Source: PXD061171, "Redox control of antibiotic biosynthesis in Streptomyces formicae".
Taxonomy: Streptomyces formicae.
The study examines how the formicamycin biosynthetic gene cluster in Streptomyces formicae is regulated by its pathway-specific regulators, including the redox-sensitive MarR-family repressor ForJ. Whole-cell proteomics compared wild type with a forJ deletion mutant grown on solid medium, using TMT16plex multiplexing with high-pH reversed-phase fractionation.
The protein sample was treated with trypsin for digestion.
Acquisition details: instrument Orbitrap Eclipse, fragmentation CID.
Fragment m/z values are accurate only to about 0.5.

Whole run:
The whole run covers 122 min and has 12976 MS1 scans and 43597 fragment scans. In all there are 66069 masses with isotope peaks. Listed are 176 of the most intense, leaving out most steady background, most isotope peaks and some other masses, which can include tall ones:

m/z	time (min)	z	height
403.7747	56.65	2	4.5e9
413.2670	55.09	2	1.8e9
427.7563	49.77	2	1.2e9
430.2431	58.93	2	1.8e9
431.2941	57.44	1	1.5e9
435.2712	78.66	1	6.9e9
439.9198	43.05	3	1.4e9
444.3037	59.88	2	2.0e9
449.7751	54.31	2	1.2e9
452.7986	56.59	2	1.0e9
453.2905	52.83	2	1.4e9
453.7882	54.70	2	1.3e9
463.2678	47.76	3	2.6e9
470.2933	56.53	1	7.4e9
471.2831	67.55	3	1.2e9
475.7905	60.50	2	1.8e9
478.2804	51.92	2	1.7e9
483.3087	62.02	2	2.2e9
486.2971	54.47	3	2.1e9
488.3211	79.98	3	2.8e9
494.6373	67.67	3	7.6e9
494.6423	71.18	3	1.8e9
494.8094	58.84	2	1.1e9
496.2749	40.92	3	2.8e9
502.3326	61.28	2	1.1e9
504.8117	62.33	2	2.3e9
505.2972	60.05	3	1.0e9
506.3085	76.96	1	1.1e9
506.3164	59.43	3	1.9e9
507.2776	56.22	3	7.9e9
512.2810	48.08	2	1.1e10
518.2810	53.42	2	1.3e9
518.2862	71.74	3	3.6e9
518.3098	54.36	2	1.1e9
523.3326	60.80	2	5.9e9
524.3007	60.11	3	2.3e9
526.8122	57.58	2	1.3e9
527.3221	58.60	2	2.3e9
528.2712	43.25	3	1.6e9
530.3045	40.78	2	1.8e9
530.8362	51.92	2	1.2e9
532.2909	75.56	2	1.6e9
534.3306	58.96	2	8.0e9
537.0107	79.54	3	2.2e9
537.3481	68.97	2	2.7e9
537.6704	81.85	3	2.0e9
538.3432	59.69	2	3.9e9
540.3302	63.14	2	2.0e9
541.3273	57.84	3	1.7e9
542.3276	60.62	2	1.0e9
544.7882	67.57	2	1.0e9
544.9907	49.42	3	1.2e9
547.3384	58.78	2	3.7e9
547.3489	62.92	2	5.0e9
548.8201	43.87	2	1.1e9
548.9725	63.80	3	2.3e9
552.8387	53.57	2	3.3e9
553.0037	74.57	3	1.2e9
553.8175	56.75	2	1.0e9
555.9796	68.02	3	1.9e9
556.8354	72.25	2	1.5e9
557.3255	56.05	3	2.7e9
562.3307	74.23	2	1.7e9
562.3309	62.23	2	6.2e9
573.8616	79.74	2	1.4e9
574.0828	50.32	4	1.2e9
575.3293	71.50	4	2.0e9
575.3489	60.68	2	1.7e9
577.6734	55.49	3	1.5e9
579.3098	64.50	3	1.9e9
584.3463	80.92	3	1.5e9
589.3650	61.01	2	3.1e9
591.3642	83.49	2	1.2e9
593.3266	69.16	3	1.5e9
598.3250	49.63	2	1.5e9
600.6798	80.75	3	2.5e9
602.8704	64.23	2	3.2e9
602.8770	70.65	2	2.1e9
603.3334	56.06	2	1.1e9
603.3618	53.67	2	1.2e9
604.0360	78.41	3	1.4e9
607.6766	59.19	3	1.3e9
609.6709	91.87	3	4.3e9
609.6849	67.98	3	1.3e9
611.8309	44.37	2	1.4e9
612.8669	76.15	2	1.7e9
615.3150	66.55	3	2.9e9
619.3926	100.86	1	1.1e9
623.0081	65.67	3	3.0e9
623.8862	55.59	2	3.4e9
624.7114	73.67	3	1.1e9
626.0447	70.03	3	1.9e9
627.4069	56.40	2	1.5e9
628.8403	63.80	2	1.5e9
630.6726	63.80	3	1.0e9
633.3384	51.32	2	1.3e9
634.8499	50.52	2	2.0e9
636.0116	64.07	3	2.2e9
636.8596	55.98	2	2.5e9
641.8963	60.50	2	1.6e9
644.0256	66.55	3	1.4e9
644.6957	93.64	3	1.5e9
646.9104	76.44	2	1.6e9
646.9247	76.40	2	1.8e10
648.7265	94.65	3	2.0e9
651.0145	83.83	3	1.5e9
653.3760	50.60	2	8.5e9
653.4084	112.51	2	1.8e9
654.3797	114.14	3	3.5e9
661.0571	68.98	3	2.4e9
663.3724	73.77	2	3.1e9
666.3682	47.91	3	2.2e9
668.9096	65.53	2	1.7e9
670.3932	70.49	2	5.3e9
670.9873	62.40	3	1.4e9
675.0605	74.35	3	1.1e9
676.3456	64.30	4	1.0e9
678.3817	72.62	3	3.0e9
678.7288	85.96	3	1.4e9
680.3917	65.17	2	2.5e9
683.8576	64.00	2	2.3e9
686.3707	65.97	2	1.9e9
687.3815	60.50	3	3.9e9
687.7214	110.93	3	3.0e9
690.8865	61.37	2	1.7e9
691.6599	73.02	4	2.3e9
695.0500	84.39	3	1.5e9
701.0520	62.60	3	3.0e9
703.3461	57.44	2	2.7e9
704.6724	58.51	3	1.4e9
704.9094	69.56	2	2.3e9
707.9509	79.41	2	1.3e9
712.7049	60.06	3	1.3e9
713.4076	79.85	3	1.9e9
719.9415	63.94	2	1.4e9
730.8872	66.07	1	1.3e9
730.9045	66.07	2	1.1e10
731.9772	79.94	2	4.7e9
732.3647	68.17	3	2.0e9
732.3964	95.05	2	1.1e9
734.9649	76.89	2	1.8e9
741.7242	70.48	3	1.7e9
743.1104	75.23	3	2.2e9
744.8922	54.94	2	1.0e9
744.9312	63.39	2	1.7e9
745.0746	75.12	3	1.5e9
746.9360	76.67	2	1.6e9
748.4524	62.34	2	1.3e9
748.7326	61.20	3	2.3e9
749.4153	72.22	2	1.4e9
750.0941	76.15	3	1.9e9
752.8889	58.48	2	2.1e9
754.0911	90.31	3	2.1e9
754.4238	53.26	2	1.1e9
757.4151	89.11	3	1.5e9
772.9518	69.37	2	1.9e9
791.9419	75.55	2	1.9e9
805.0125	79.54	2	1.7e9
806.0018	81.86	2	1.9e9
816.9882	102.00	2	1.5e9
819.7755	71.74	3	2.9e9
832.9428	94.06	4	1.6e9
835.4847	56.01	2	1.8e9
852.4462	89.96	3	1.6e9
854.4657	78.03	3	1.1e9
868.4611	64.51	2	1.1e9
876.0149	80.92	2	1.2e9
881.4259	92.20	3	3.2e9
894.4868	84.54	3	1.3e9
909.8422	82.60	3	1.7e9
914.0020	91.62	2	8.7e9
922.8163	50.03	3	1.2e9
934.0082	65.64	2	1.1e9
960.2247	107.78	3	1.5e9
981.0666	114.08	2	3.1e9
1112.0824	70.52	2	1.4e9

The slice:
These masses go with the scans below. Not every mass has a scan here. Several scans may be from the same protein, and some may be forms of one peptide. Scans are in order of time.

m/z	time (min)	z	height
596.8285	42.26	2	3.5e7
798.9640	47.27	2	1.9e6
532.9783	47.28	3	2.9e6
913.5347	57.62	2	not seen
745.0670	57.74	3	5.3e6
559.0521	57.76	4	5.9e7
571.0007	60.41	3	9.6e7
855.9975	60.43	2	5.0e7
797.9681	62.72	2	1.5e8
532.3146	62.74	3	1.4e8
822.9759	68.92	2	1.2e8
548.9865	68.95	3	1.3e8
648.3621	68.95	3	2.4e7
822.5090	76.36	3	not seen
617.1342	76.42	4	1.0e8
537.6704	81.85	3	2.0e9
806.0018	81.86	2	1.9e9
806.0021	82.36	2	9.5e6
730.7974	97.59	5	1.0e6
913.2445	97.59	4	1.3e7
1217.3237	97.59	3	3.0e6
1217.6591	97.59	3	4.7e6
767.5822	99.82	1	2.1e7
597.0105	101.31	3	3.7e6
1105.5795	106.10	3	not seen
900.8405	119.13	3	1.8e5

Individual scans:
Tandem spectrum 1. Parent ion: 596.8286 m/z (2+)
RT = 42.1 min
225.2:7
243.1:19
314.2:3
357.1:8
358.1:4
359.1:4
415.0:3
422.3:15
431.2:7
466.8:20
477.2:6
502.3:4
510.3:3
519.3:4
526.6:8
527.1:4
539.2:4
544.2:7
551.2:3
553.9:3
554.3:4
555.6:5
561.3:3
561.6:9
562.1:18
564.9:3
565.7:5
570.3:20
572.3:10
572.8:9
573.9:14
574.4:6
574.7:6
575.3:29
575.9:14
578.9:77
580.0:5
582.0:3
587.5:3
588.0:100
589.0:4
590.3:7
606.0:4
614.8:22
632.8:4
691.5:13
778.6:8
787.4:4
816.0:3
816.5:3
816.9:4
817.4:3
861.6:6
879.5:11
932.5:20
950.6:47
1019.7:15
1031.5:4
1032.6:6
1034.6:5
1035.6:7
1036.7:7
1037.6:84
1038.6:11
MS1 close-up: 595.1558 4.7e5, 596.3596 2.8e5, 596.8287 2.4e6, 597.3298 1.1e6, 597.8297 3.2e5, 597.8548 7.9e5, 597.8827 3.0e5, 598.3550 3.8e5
Best match: [TMTpro]-TALTSTASH, 0.99
Identified fragments:
y2: 243.1
y3: 314.2
y5: 502.3
y8: 787.4
b4: 691.5
b5: 778.6
b6: 879.5
b7: 950.6
b8: 1037.6
y2-H2O: 225.2
b6-H2O: 861.6
b7-H2O: 932.5
b8-H2O: 1019.7
precursor-H2O++: 588.0
b8 13C: 1038.6

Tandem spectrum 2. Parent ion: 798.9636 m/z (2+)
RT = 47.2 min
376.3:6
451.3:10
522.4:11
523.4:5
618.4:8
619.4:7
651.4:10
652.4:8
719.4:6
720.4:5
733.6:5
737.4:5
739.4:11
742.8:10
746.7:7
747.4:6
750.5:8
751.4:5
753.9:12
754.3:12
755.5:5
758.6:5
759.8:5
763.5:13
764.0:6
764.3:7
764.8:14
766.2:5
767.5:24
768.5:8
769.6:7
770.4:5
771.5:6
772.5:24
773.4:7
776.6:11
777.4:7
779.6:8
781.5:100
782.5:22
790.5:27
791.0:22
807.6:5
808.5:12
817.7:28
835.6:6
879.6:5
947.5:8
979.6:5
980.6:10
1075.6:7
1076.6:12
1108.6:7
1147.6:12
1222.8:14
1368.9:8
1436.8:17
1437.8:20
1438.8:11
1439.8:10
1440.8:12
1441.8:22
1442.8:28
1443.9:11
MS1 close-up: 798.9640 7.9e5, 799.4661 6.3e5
Best match: [TMTpro]-ANGATAGVEAK[TMTpro], 0.90
Identified fragments:
y1: 451.3
y2: 522.4
y3: 651.4
y4: 750.5
y5: 807.6
y7: 979.6
b1: 376.3
b4: 618.4
b5: 719.4
b9: 1075.6
b6-H2O: 772.5
y2 13C: 523.4
y4 13C: 751.4

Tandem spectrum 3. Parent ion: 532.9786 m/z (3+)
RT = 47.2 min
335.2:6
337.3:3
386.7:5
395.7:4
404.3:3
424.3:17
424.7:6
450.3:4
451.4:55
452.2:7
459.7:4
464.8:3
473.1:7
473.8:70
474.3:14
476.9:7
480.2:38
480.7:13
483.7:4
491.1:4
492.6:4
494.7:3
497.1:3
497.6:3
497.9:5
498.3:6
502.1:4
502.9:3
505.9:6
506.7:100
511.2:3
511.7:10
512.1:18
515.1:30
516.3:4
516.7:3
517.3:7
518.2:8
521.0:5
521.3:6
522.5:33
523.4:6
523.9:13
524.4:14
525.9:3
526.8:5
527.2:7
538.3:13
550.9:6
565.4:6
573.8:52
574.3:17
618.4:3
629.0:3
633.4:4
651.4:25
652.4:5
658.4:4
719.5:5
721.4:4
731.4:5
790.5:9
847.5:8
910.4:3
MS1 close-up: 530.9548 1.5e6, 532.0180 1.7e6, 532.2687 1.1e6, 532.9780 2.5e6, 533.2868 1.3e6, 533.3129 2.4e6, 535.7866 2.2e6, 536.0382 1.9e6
Same neutral mass as scan 2, at another charge and at about the same time. Recurring here: that scan's b4, b5, y1, y2 and y3.
Best match: [TMTpro]-ANGATAGVEAK[TMTpro], 0.99
Identified fragments:
y1: 451.4
y2: 522.5
y3: 651.4
y5++: 404.3
y8++: 525.9
b4: 618.4
b5: 719.5
b6: 790.5
b7: 847.5
b7++: 424.3
b8++: 473.8
b9++: 538.3
b10++: 573.8
y3-H2O: 633.4
y1 13C: 452.2
y2 13C: 523.4
y3 13C: 652.4

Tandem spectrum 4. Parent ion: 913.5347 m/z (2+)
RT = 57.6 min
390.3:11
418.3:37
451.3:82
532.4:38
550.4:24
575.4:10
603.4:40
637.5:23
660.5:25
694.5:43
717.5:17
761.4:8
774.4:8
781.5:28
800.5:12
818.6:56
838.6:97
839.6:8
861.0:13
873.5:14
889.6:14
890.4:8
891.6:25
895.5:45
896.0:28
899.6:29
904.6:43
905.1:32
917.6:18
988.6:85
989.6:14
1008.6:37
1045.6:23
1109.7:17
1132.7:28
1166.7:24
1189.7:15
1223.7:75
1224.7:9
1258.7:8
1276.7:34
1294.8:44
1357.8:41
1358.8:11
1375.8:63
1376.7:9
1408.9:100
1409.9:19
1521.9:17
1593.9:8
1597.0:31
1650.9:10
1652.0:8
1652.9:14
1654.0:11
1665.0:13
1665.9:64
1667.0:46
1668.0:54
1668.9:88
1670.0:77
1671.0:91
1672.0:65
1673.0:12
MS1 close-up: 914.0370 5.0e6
Best match: [TMTpro]-LNAGGTVAGSGSVK[TMTpro], 0.99
Identified fragments:
y1: 451.3
y2: 550.4
y3: 637.5
y4: 694.5
y5: 781.5
y6: 838.6
y8: 1008.6
y9: 1109.7
y10: 1166.7
y11: 1223.7
y12: 1294.8
y13: 1408.9
b1: 418.3
b2: 532.4
b3: 603.4
b4: 660.5
b5: 717.5
b6: 818.6
b7: 917.6
b8: 988.6
b9: 1045.6
b10: 1132.7
b11: 1189.7
b12: 1276.7
b13: 1375.8
y7-H2O: 891.6
b6-H2O: 800.5
b7-H2O: 899.6
b12-H2O: 1258.7
a1: 390.3
a3: 575.4
a7: 889.6
precursor-H2O++: 904.6
y6 13C: 839.6
b8 13C: 989.6
y11 13C: 1224.7
b13 13C: 1376.7
y13 13C: 1409.9

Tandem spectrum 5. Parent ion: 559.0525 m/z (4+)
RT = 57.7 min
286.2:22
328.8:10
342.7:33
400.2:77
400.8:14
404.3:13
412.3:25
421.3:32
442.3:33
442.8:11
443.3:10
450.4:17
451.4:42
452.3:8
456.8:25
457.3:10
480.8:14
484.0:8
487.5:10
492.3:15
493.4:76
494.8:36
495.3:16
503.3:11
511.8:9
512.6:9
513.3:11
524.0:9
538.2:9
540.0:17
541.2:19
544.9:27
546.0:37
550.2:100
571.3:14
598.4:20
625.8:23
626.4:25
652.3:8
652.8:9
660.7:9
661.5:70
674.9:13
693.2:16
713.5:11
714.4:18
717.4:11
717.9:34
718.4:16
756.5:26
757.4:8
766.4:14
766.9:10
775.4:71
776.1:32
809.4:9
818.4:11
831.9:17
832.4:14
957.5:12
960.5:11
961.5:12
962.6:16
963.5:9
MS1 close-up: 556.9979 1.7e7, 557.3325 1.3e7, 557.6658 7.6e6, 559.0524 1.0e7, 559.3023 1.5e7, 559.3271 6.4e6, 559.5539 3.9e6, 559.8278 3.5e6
Best match: [TMTpro]-HELDLANNHEGTFK[TMTpro], 0.99
Identified fragments:
y1: 451.4
y2: 598.4
y4: 756.5
y8++: 625.8
y9++: 661.5
y10++: 717.9
y11++: 775.4
y12++: 831.9
b1: 442.3
b2: 571.3
b2++: 286.2
b3++: 342.7
b4++: 400.2
b5++: 456.8
b6++: 492.3
b9++: 674.9
b10+++: 493.4
b12++: 818.4
b12+++: 546.0
y9-H2O++: 652.3
y1 13C: 452.3
y4 13C: 757.4

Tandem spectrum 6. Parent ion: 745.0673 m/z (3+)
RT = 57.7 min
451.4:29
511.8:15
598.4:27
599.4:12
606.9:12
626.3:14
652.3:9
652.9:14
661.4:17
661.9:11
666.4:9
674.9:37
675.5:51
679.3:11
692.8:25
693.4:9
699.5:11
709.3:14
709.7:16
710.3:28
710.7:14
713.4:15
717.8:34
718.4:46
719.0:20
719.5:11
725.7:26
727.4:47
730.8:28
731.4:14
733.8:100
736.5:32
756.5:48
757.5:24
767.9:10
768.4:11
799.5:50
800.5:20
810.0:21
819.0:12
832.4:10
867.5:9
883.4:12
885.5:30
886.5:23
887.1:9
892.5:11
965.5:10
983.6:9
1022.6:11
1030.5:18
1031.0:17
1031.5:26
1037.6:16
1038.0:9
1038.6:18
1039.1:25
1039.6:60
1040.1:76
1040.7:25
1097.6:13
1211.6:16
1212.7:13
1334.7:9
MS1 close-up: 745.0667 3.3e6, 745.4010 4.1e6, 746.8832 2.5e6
The same neutral mass as scan 5, in a different charge state and at about the same time. Recurring here: that scan's b9++, y1, y2, y4, y9++ and y10++.
Best match: [TMTpro]-HELDLANNHEGTFK[TMTpro], 0.99
Identified fragments:
y1: 451.4
y2: 598.4
y3: 699.5
y4: 756.5
y5: 885.5
y6: 1022.6
y9++: 661.4
y10++: 717.8
b4: 799.5
b6: 983.6
b7: 1097.6
b8: 1211.6
b9++: 674.9
b11++: 767.9
y5-H2O: 867.5
y2 13C: 599.4
y4 13C: 757.5
b4 13C: 800.5
b8 13C: 1212.7

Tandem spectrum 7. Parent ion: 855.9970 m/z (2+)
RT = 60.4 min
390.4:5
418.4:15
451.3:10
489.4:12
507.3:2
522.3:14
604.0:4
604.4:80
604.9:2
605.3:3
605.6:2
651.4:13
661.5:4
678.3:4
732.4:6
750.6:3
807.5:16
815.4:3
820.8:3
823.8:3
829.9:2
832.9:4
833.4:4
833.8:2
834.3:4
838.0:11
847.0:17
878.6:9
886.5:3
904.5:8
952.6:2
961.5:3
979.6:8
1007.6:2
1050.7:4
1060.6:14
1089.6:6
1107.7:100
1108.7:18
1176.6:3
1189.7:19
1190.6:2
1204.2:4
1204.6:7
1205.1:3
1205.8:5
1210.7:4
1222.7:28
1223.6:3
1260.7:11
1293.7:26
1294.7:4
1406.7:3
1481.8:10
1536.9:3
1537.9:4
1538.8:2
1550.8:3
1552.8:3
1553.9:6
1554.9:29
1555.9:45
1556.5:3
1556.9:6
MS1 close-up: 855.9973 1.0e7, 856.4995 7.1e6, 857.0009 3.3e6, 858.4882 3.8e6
Compared with scan 3, this peptide measures about 114.07 Da heavier. Shared peaks include that scan's y1, y2 and y3. Shifted by that mass: scan 3's b4 to 732.4 (b5 here), b5 to 833.4 (b6 here), b6 to 904.5 (b7 here), b7 to 961.5 (b8 here).
Best match: [TMTpro]-LAN[Deamidated]GATAGVEAK[TMTpro], 0.99
Identified fragments:
y1: 451.3
y2: 522.3
y3: 651.4
y4: 750.6
y5: 807.5
y6: 878.6
y7: 979.6
y8: 1050.7
y9: 1107.7
y10: 1222.7
y11: 1293.7
b1: 418.4
b2: 489.4
b3: 604.4
b4: 661.5
b5: 732.4
b6: 833.4
b7: 904.5
b8: 961.5
b9: 1060.6
b10: 1189.7
b11: 1260.7
y9-H2O: 1089.6
y10-H2O: 1204.6
b7-H2O: 886.5
a1: 390.4
precursor-H2O++: 847.0
y9 13C: 1108.7
b10 13C: 1190.6
y10 13C: 1223.6
y11 13C: 1294.7

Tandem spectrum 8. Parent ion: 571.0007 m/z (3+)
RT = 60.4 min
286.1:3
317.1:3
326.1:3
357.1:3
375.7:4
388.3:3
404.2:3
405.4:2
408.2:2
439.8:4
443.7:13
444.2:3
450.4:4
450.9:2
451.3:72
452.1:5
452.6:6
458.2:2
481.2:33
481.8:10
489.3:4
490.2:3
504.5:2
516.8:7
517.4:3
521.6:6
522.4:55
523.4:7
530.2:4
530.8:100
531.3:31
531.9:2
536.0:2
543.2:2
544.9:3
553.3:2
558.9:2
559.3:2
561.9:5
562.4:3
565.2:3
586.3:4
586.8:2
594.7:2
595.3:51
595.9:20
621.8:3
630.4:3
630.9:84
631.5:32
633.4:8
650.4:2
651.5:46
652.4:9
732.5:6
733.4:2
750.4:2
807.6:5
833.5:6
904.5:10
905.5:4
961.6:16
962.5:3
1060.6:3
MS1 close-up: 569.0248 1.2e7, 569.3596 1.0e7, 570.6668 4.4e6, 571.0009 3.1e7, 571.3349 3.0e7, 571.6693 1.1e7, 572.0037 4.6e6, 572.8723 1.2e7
The same neutral mass as scan 7, in a different charge state and at about the same time. Recurring here: scan 7's b6, b7, b8, b9, y1, y2, y3 and y5.
Best match: [TMTpro]-LAN[Deamidated]GATAGVEAK[TMTpro], 0.95
Identified fragments:
y1: 451.3
y2: 522.4
y3: 651.5
y5: 807.6
y5++: 404.2
y6++: 439.8
b2: 489.3
b6: 833.5
b7: 904.5
b8: 961.6
b8++: 481.2
b9: 1060.6
b9++: 530.8
b10++: 595.3
b11++: 630.9
b7-H2O++: 443.7
y2 13C: 523.4
y3 13C: 652.4
b7 13C: 905.5
b8 13C: 962.5

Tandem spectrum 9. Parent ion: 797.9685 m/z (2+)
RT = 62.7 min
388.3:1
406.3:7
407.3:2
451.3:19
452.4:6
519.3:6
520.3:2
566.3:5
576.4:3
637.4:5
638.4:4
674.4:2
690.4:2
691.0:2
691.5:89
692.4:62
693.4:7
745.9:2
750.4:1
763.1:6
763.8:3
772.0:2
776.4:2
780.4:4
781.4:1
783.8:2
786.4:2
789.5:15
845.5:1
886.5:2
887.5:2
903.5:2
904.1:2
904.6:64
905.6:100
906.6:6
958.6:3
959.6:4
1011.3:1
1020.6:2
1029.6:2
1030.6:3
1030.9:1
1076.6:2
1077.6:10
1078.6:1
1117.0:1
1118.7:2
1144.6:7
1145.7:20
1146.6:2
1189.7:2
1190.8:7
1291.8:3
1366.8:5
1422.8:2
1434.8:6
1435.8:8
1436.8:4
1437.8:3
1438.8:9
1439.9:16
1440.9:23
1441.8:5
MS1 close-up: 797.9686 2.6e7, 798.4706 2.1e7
Best match: [TMTpro]-TIGDPGLADK[TMTpro], 0.99
Identified fragments:
y1: 451.3
y2: 566.3
y3: 637.4
y6: 904.6
y8: 1076.6
b1: 406.3
b2: 519.3
b3: 576.4
b4: 691.5
b6: 845.5
b7: 958.6
b8: 1029.6
b9: 1144.6
y6-H2O: 886.5
b1 13C: 407.3
y1 13C: 452.4
b2 13C: 520.3

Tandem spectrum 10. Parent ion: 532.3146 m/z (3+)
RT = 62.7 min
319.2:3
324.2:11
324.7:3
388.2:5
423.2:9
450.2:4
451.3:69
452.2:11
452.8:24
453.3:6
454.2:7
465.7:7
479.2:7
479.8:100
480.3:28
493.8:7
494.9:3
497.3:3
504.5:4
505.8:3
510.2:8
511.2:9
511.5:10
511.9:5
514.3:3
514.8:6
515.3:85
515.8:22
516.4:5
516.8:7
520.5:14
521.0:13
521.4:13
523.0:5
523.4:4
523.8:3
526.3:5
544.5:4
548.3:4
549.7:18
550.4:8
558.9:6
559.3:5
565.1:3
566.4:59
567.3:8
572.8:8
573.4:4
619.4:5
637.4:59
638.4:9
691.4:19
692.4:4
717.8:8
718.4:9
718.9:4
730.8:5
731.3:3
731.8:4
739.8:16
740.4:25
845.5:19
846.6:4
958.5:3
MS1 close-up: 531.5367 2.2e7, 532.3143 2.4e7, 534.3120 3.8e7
Same neutral mass as scan 9, in a different charge state and at about the same time. The peaks in common include scan 9's b4, b6, b7, y1, y2 and y3.
Best match: [TMTpro]-TIGDPGLADK[TMTpro], 0.99
Identified fragments:
y1: 451.3
y2: 566.4
y3: 637.4
y6++: 452.8
b4: 691.4
b6: 845.5
b6++: 423.2
b7: 958.5
b7++: 479.8
b8++: 515.3
b9++: 572.8
y3-H2O: 619.4
y1 13C: 452.2
y2 13C: 567.3
y3 13C: 638.4
b4 13C: 692.4
b6 13C: 846.6

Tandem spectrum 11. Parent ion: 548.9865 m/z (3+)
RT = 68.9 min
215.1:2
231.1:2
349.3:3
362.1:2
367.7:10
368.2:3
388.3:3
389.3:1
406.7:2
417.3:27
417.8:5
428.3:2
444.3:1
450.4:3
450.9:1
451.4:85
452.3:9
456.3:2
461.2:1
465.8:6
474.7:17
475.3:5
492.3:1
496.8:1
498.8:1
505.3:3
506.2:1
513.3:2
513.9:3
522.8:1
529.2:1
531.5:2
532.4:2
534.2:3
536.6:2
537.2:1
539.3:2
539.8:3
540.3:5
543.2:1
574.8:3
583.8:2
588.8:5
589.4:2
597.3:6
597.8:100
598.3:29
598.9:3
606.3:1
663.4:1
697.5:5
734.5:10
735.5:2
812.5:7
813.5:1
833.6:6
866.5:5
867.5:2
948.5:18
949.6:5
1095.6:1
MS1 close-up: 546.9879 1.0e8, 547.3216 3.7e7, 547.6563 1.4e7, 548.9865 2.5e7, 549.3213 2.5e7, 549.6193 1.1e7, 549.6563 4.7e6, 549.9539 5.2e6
Best match: [TMTpro]-AETGAVDFVK[TMTpro], 0.99
Identified fragments:
y1: 451.4
y3: 697.5
y3++: 349.3
y4: 812.5
b2: 505.3
b5: 734.5
b5++: 367.7
b6: 833.6
b6++: 417.3
b7: 948.5
b7++: 474.7
b8: 1095.6
b9++: 597.8
y2-H2O: 532.4
b7-H2O++: 465.8
b9-H2O++: 588.8
y1 13C: 452.3
b2 13C: 506.2
b5 13C: 735.5
y4 13C: 813.5
b7 13C: 949.6

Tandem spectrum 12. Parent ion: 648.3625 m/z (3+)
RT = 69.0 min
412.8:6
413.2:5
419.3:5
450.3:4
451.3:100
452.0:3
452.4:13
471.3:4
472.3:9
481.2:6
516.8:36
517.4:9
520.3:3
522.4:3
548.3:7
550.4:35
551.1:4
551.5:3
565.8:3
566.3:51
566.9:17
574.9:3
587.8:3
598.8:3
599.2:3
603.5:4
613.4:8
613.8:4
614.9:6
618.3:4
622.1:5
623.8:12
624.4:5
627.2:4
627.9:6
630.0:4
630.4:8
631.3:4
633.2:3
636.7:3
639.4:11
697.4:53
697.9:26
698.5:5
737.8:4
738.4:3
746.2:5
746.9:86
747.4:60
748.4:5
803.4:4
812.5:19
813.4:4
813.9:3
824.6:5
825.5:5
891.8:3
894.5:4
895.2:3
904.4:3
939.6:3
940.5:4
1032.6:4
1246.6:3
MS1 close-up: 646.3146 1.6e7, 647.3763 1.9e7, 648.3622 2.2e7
Compared with scan 11, this peptide measures about 298.13 Da heavier. The two peak together, so the shorter may have broken off the longer in the ion source. Shared peaks include that scan's y1 and y4. Shifted by that mass, divided by the ion's charge: that scan's b2 to 803.4 (b5 here), b5 to 1032.6 (b8 here), b5++ to 516.8 (b8++ here), b6++ to 566.3 (b9++ here), b7 to 1246.6 (b10 here).
Best match: [TMTpro]-NPSAETGAVDFVK[TMTpro], 0.99
Identified fragments:
y1: 451.3
y2: 550.4
y4: 812.5
b1: 419.3
b3: 603.5
b5: 803.4
b6: 904.4
b8: 1032.6
b8++: 516.8
b9++: 566.3
b10: 1246.6
b10++: 623.8
b12++: 746.9
b7-H2O++: 472.3
y3 or b11++: 697.4
y4 13C: 813.4

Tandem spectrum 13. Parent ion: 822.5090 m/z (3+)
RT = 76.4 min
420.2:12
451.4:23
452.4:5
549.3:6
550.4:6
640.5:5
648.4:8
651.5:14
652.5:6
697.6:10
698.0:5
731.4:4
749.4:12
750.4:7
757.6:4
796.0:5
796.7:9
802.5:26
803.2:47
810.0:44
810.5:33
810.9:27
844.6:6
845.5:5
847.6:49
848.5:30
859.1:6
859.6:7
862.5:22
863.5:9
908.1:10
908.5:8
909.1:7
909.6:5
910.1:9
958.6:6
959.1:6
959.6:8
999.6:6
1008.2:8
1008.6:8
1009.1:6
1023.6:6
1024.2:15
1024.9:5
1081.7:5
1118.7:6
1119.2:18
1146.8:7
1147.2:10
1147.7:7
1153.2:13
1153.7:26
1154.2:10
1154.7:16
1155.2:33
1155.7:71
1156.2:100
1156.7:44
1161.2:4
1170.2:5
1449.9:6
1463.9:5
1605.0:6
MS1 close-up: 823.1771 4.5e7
Best match: [TMTpro]-DEVTLPLNK[TMTpro]PVTVK[TMTpro], 0.99
Identified fragments:
y1: 451.4
y2: 550.4
y3: 651.5
y5: 847.6
y6++: 640.5
y7++: 697.6
y9++: 802.5
y13++: 1023.6
b1: 420.2
b2: 549.3
b3: 648.4
b4: 749.4
b5: 862.5
b9++: 810.0
b11++: 908.1
b12++: 958.6
b13++: 1008.2
b4-H2O: 731.4
b5-H2O: 844.6
y1 13C: 452.4
y3 13C: 652.5
y5 13C: 848.5
b5 13C: 863.5

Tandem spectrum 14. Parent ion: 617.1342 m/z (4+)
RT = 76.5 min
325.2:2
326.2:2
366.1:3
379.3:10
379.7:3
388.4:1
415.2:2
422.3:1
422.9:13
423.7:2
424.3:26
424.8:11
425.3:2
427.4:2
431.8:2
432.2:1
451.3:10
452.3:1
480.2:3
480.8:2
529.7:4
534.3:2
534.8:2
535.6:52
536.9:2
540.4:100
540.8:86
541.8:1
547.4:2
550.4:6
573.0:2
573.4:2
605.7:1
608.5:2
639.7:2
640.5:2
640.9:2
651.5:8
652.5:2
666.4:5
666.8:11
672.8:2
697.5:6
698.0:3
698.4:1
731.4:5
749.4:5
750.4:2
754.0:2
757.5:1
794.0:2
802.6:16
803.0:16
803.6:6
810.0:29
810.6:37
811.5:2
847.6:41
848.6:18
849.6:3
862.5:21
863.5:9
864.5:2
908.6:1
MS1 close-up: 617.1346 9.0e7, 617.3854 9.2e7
The same neutral mass as scan 13, at another charge and at about the same time. Shared peaks include that scan's b5, b9++, y1, y2, y3, y5, y7++ and y9++.
Best match: [TMTpro]-DEVTLPLNK[TMTpro]PVTVK[TMTpro], 0.99
Identified fragments:
y1: 451.3
y2: 550.4
y3: 651.5
y5: 847.6
y5++: 424.3
y7++: 697.5
y9++: 802.6
y9+++: 535.6
b4: 749.4
b5: 862.5
b7++: 536.9
b9++: 810.0
b4-H2O: 731.4
y1 13C: 452.3
y3 13C: 652.5
b4 13C: 750.4
y5 13C: 848.6
b5 13C: 863.5

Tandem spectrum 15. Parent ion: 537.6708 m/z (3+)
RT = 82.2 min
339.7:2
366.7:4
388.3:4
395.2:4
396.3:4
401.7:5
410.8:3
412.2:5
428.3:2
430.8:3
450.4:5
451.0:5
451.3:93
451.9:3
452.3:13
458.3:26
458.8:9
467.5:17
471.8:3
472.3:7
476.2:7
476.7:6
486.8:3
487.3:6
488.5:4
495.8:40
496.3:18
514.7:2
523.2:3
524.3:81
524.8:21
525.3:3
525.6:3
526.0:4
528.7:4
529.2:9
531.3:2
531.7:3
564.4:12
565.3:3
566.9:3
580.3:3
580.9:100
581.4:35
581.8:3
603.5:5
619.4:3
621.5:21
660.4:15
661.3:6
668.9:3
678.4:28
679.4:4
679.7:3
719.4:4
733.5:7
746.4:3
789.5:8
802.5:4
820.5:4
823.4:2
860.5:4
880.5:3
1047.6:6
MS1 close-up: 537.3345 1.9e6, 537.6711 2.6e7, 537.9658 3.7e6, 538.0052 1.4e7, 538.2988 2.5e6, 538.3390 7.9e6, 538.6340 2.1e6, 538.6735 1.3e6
Best match: [TMTpro]-SLEVSLGGLK[TMTpro], 0.99
Identified fragments:
y1: 451.3
y2: 564.4
y3: 621.5
y4: 678.4
y5++: 396.3
b4: 733.5
b5: 820.5
b5++: 410.8
b6++: 467.5
b7++: 495.8
b8: 1047.6
b8++: 524.3
b9++: 580.9
y3-H2O: 603.5
y4-H2O: 660.4
b5-H2O: 802.5
b6-H2O++: 458.3
y2 13C: 565.3
y4-H2O 13C: 661.3
y4 13C: 679.4

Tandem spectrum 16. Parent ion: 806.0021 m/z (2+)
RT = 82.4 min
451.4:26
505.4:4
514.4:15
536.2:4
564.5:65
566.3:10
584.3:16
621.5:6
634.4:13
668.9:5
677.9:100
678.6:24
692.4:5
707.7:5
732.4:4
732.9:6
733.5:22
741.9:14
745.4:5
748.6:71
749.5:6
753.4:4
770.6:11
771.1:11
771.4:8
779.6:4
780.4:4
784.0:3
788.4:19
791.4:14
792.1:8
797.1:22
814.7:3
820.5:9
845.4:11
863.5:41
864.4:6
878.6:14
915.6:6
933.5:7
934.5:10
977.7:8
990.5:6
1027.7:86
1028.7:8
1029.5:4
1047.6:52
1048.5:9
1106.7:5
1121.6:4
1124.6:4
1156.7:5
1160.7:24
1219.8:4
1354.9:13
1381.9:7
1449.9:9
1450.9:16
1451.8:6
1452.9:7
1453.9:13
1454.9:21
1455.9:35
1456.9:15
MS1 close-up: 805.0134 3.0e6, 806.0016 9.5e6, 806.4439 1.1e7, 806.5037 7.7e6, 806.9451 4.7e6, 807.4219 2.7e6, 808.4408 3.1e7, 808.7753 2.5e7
The same neutral mass as scan 15, at another charge and at about the same time. Shared peaks include that scan's b4, b5, b8, y1, y2, y3 and y4.
Best match: [TMTpro]-SLEVSLGGLK[TMTpro], 0.99
Identified fragments:
y1: 451.4
y2: 564.5
y3: 621.5
y4: 678.6
y5: 791.4
y6: 878.6
y7: 977.7
y8: 1106.7
y9: 1219.8
b2: 505.4
b3: 634.4
b4: 733.5
b5: 820.5
b6: 933.5
b7: 990.5
b8: 1047.6
b9: 1160.7
b6-H2O: 915.6
precursor-H2O++: 797.1
b8 13C: 1048.5

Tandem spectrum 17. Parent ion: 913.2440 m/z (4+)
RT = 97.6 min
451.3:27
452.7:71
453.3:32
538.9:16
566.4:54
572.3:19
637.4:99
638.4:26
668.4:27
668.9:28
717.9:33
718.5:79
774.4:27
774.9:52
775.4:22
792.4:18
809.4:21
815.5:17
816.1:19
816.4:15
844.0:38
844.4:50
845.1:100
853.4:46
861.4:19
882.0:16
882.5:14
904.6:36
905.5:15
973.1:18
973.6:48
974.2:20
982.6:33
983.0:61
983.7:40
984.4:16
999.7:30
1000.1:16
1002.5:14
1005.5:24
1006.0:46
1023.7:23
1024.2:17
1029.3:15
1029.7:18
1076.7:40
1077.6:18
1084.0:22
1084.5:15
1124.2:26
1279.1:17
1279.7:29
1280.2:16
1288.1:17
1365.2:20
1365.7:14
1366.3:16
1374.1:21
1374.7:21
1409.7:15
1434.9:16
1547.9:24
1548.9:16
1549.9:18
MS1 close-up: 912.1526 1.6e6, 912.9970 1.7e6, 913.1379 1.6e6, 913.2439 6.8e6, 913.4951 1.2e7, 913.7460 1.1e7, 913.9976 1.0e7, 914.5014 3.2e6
Relative to scan 9, this peptide measures about 2055.02 Da heavier. Recurring here: that scan's y1, y2, y3, y6 and y8.
Best match: [TMTpro]-LIDEYGVQLVISAGNSGPGANTIGDPGLADK[TMTpro], 0.90
Identified fragments:
y1: 451.3
y2: 566.4
y3: 637.4
y6: 904.6
y6++: 452.7
y8: 1076.7
y14++: 815.5
y15++: 844.4
y18++: 973.1
b10: 1434.9
b10++: 717.9
b11: 1547.9
b16++: 982.6
b25++: 1374.1
y19-H2O++: 999.7
y3 13C: 638.4
y6 13C: 905.5
y8 13C: 1077.6
b11 13C: 1548.9

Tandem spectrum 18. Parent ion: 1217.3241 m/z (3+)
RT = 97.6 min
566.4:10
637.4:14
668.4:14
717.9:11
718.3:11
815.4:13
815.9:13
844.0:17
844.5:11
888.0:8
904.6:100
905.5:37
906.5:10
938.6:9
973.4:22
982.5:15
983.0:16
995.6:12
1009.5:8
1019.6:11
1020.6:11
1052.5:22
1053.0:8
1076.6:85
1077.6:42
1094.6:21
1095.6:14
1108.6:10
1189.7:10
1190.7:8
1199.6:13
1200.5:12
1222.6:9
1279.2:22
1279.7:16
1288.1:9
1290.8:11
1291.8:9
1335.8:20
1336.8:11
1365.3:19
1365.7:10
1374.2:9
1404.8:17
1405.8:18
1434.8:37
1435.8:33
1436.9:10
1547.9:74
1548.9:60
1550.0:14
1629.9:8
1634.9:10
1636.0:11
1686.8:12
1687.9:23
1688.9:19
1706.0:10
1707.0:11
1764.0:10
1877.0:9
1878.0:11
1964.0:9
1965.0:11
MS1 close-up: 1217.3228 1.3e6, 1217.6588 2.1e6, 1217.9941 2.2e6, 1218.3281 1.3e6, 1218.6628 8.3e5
Same neutral mass as scan 17, at another charge and at about the same time. Recurring here: scan 17's b10, b11, b16++, y2, y3, y6, y8 and y15++.
Best match: [TMTpro]-LIDEYGVQLVISAGNSGPGANTIGDPGLADK[TMTpro], 0.99
Identified fragments:
y2: 566.4
y3: 637.4
y6: 904.6
y7: 1019.6
y8: 1076.6
y9: 1189.7
y10: 1290.8
y11: 1404.8
y14: 1629.9
y15: 1686.8
y15++: 844.0
y16++: 888.0
y21++: 1108.6
b5: 938.6
b6: 995.6
b7: 1094.6
b9: 1335.8
b10: 1434.8
b11: 1547.9
b12: 1634.9
b13: 1706.0
b15: 1877.0
b16: 1964.0
b16++: 983.0
b13-H2O: 1687.9
y6 13C: 905.5
y8 13C: 1077.6
b7 13C: 1095.6
y9 13C: 1190.7
y10 13C: 1291.8
b9 13C: 1336.8
y11 13C: 1405.8
b10 13C: 1435.8
b11 13C: 1548.9
b12 13C: 1636.0
b13 13C: 1707.0
b15 13C: 1878.0
b16 13C: 1965.0

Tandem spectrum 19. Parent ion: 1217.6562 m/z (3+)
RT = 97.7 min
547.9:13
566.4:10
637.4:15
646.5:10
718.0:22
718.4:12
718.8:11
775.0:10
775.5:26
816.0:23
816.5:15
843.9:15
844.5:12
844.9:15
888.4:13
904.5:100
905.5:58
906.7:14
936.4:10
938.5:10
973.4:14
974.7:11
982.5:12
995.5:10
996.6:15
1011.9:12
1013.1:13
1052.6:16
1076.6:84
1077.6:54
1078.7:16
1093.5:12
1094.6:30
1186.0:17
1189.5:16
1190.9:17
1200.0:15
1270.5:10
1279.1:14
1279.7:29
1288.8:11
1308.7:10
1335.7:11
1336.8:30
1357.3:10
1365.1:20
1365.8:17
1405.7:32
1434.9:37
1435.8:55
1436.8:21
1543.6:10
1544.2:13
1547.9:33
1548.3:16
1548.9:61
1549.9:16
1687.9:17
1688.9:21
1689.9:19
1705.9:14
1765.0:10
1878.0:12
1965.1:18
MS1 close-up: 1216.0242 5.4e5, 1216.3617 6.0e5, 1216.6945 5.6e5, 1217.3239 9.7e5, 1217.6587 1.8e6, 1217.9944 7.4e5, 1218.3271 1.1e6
Relative to scan 18, this peptide measures about 1.00 Da heavier. The peaks in common include that scan's b13, b16++, y2, y3, y6, y8, y9 and y16++.
Best match: [TMTpro]-LIDEYGVQLVISAGNSGPGAN[Deamidated]TIGDPGLADK[TMTpro], 0.85
Identified fragments:
y2: 566.4
y3: 637.4
y6: 904.5
y8: 1076.6
y9: 1189.5
y11: 1405.7
y14++: 816.0
y15: 1687.9
y15++: 844.9
y16++: 888.4
y20++: 1052.6
y26++: 1357.3
b3: 646.5
b4: 775.5
b5: 938.5
b6: 995.5
b7: 1094.6
b9: 1335.7
b10: 1434.9
b10++: 718.0
b11: 1547.9
b13: 1705.9
b16++: 982.5
b29++: 1543.6
b13-NH3: 1688.9
y24++ or b23-H2O++: 1279.1
y6 13C: 905.5
y8 13C: 1077.6
b13-NH3 13C: 1689.9

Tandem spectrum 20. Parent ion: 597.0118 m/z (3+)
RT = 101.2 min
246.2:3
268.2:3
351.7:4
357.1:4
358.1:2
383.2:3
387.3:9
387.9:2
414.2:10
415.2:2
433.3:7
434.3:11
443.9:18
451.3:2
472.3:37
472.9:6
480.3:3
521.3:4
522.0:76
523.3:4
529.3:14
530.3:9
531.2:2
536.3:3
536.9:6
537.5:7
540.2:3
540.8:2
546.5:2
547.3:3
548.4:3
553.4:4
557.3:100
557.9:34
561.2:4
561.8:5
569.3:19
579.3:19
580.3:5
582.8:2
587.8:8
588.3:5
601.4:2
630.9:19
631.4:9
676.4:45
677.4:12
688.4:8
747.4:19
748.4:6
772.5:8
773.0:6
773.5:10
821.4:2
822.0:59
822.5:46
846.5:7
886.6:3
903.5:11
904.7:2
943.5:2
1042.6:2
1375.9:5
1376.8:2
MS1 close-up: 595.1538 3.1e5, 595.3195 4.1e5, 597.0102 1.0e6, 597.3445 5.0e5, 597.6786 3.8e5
Best match: [TMTpro]-LNVAALGVAFDPAVQ, 0.90
Identified fragments:
y2: 246.2
y4: 414.2
y5: 529.3
y6: 676.4
y7: 747.4
y8: 846.5
y9: 903.5
b3: 631.4
b5: 773.5
b5++: 387.3
b6: 886.6
b6++: 443.9
b7: 943.5
b7++: 472.3
b8: 1042.6
b8++: 522.0
b9++: 557.3
b10++: 630.9
b11: 1375.9
b11++: 688.4
b13++: 772.5
b14++: 822.0
y4 13C: 415.2
y6 13C: 677.4
y7 13C: 748.4
y9 13C: 904.7
b11 13C: 1376.8

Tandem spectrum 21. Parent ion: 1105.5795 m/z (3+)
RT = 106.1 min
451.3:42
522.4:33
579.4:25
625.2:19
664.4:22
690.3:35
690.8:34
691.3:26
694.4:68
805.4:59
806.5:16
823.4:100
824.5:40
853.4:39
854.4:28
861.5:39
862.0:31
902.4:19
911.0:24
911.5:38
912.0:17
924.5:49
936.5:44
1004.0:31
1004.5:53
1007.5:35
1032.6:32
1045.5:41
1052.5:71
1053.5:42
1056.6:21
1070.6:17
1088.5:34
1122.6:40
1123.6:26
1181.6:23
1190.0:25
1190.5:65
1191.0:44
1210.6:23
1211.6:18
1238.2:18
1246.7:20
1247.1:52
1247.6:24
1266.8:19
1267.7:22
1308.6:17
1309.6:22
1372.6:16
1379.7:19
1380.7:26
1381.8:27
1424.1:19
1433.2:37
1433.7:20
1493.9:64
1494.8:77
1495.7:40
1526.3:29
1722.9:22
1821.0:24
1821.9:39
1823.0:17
Best match: [TMTpro]-GEQAYAQGTGLIDIVDAWDAIEDGAK[TMTpro], 0.90
Identified fragments:
y1: 451.3
y2: 522.4
y3: 579.4
y4: 694.4
y5: 823.4
y6: 936.5
y7: 1007.5
y8: 1122.6
y9: 1308.6
y10: 1379.7
y11: 1494.8
y14: 1821.9
b4: 690.3
b5: 853.4
b6: 924.5
b7: 1052.5
b9: 1210.6
b10: 1267.7
b11: 1380.7
b12: 1493.9
b13++: 805.4
b14++: 861.5
b15: 1821.0
b15++: 911.0
b17++: 1004.5
b20++: 1190.5
b21++: 1247.1
y5 13C: 824.5
b7 13C: 1053.5
y8 13C: 1123.6
b9 13C: 1211.6
b11 13C: 1381.8
y11 13C: 1495.7
y14 13C: 1823.0

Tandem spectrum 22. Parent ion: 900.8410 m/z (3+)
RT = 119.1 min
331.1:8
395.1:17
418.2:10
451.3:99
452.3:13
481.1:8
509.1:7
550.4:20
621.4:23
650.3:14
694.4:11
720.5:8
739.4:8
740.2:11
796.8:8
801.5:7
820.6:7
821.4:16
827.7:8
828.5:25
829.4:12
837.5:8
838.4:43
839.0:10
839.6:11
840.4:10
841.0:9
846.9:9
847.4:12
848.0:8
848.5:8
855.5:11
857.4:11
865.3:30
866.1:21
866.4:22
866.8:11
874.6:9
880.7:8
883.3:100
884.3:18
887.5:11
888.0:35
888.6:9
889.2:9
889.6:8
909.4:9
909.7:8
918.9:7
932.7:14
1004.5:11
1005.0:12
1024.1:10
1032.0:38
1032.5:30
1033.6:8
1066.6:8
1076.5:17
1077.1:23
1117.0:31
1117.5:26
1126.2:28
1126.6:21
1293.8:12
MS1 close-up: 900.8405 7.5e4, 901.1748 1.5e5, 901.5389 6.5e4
Relative to scan 4, the neutral mass is about 874.45 Da heavier. The peaks in common include that scan's y1, y2 and y6.
Best match: [TMTpro]-ELFGEVSLLNAGGTVAGSGSVK[TMTpro], 0.90
Identified fragments:
y1: 451.3
y2: 550.4
y6: 838.4
y7: 909.4
b5: 880.7
b7: 1066.6
b11++: 739.4
b13++: 796.8
b14++: 847.4
b19++: 1032.5
b20++: 1076.5
y6-H2O: 820.6
y6-NH3: 821.4
b15-H2O++: 887.5
y4 or b3: 694.4
y19++ or b18++: 1004.5
y1 13C: 452.3

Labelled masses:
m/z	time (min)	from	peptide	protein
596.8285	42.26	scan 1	[TMTpro]-TALTSTASH	Outer membrane stress sensor protease DegS (A0A291Q840)
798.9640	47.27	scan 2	[TMTpro]-ANGATAGVEAK[TMTpro]	Outer membrane stress sensor protease DegS (A0A291Q840)
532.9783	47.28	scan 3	[TMTpro]-ANGATAGVEAK[TMTpro]	Outer membrane stress sensor protease DegS (A0A291Q840)
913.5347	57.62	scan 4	[TMTpro]-LNAGGTVAGSGSVK[TMTpro]	Outer membrane stress sensor protease DegS (A0A291Q840)
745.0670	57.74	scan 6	[TMTpro]-HELDLANNHEGTFK[TMTpro]	Outer membrane stress sensor protease DegS (A0A291Q840)
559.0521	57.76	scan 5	[TMTpro]-HELDLANNHEGTFK[TMTpro]	Outer membrane stress sensor protease DegS (A0A291Q840)
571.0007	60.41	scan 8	[TMTpro]-LAN[Deamidated]GATAGVEAK[TMTpro]	Outer membrane stress sensor protease DegS (A0A291Q840)
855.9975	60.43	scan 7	[TMTpro]-LAN[Deamidated]GATAGVEAK[TMTpro]	Outer membrane stress sensor protease DegS (A0A291Q840)
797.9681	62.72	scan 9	[TMTpro]-TIGDPGLADK[TMTpro]	Outer membrane stress sensor protease DegS (A0A291Q840)
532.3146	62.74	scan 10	[TMTpro]-TIGDPGLADK[TMTpro]	Outer membrane stress sensor protease DegS (A0A291Q840)
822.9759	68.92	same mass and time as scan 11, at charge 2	[TMTpro]-AETGAVDFVK[TMTpro]	Outer membrane stress sensor protease DegS (A0A291Q840)
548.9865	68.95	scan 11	[TMTpro]-AETGAVDFVK[TMTpro]	Outer membrane stress sensor protease DegS (A0A291Q840)
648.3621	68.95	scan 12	[TMTpro]-NPSAETGAVDFVK[TMTpro]	Outer membrane stress sensor protease DegS (A0A291Q840)
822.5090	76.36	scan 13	[TMTpro]-DEVTLPLNK[TMTpro]PVTVK[TMTpro]	Outer membrane stress sensor protease DegS (A0A291Q840)
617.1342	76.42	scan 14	[TMTpro]-DEVTLPLNK[TMTpro]PVTVK[TMTpro]	Outer membrane stress sensor protease DegS (A0A291Q840)
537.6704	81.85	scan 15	[TMTpro]-SLEVSLGGLK[TMTpro]	Outer membrane stress sensor protease DegS (A0A291Q840)
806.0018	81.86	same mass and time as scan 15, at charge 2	[TMTpro]-SLEVSLGGLK[TMTpro]	Outer membrane stress sensor protease DegS (A0A291Q840)
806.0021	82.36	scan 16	[TMTpro]-SLEVSLGGLK[TMTpro]	Outer membrane stress sensor protease DegS (A0A291Q840)
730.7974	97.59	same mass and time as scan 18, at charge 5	[TMTpro]-LIDEYGVQLVISAGNSGPGANTIGDPGLADK[TMTpro]	Outer membrane stress sensor protease DegS (A0A291Q840)
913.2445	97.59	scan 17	[TMTpro]-LIDEYGVQLVISAGNSGPGANTIGDPGLADK[TMTpro]	Outer membrane stress sensor protease DegS (A0A291Q840)
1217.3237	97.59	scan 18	[TMTpro]-LIDEYGVQLVISAGNSGPGANTIGDPGLADK[TMTpro]	Outer membrane stress sensor protease DegS (A0A291Q840)
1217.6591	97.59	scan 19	[TMTpro]-LIDEYGVQLVISAGNSGPGAN[Deamidated]TIGDPGLADK[TMTpro]	Outer membrane stress sensor protease DegS (A0A291Q840)
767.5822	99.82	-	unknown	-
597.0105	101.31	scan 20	[TMTpro]-LNVAALGVAFDPAVQ	Outer membrane stress sensor protease DegS (A0A291Q840)
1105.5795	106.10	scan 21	[TMTpro]-GEQAYAQGTGLIDIVDAWDAIEDGAK[TMTpro]	Outer membrane stress sensor protease DegS (A0A291Q840)
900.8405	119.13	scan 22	[TMTpro]-ELFGEVSLLNAGGTVAGSGSVK[TMTpro]	Outer membrane stress sensor protease DegS (A0A291Q840)

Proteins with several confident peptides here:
- Scans 1, 2, 3, 4, 5, 6, 7, 8, 9, 10, 11, 12, 13, 14, 15, 16, 17, 18, 19, 20, 21 and 22: 14 peptides of Outer membrane stress sensor protease DegS (KY5_2774, A0A291Q840). These scans cover residues 174-186, 466-496, 609-617, 620-645, 701-714, 719-732, 802-811, 881-895, 1044-1055 and 1067-1088 of its 1094 residues.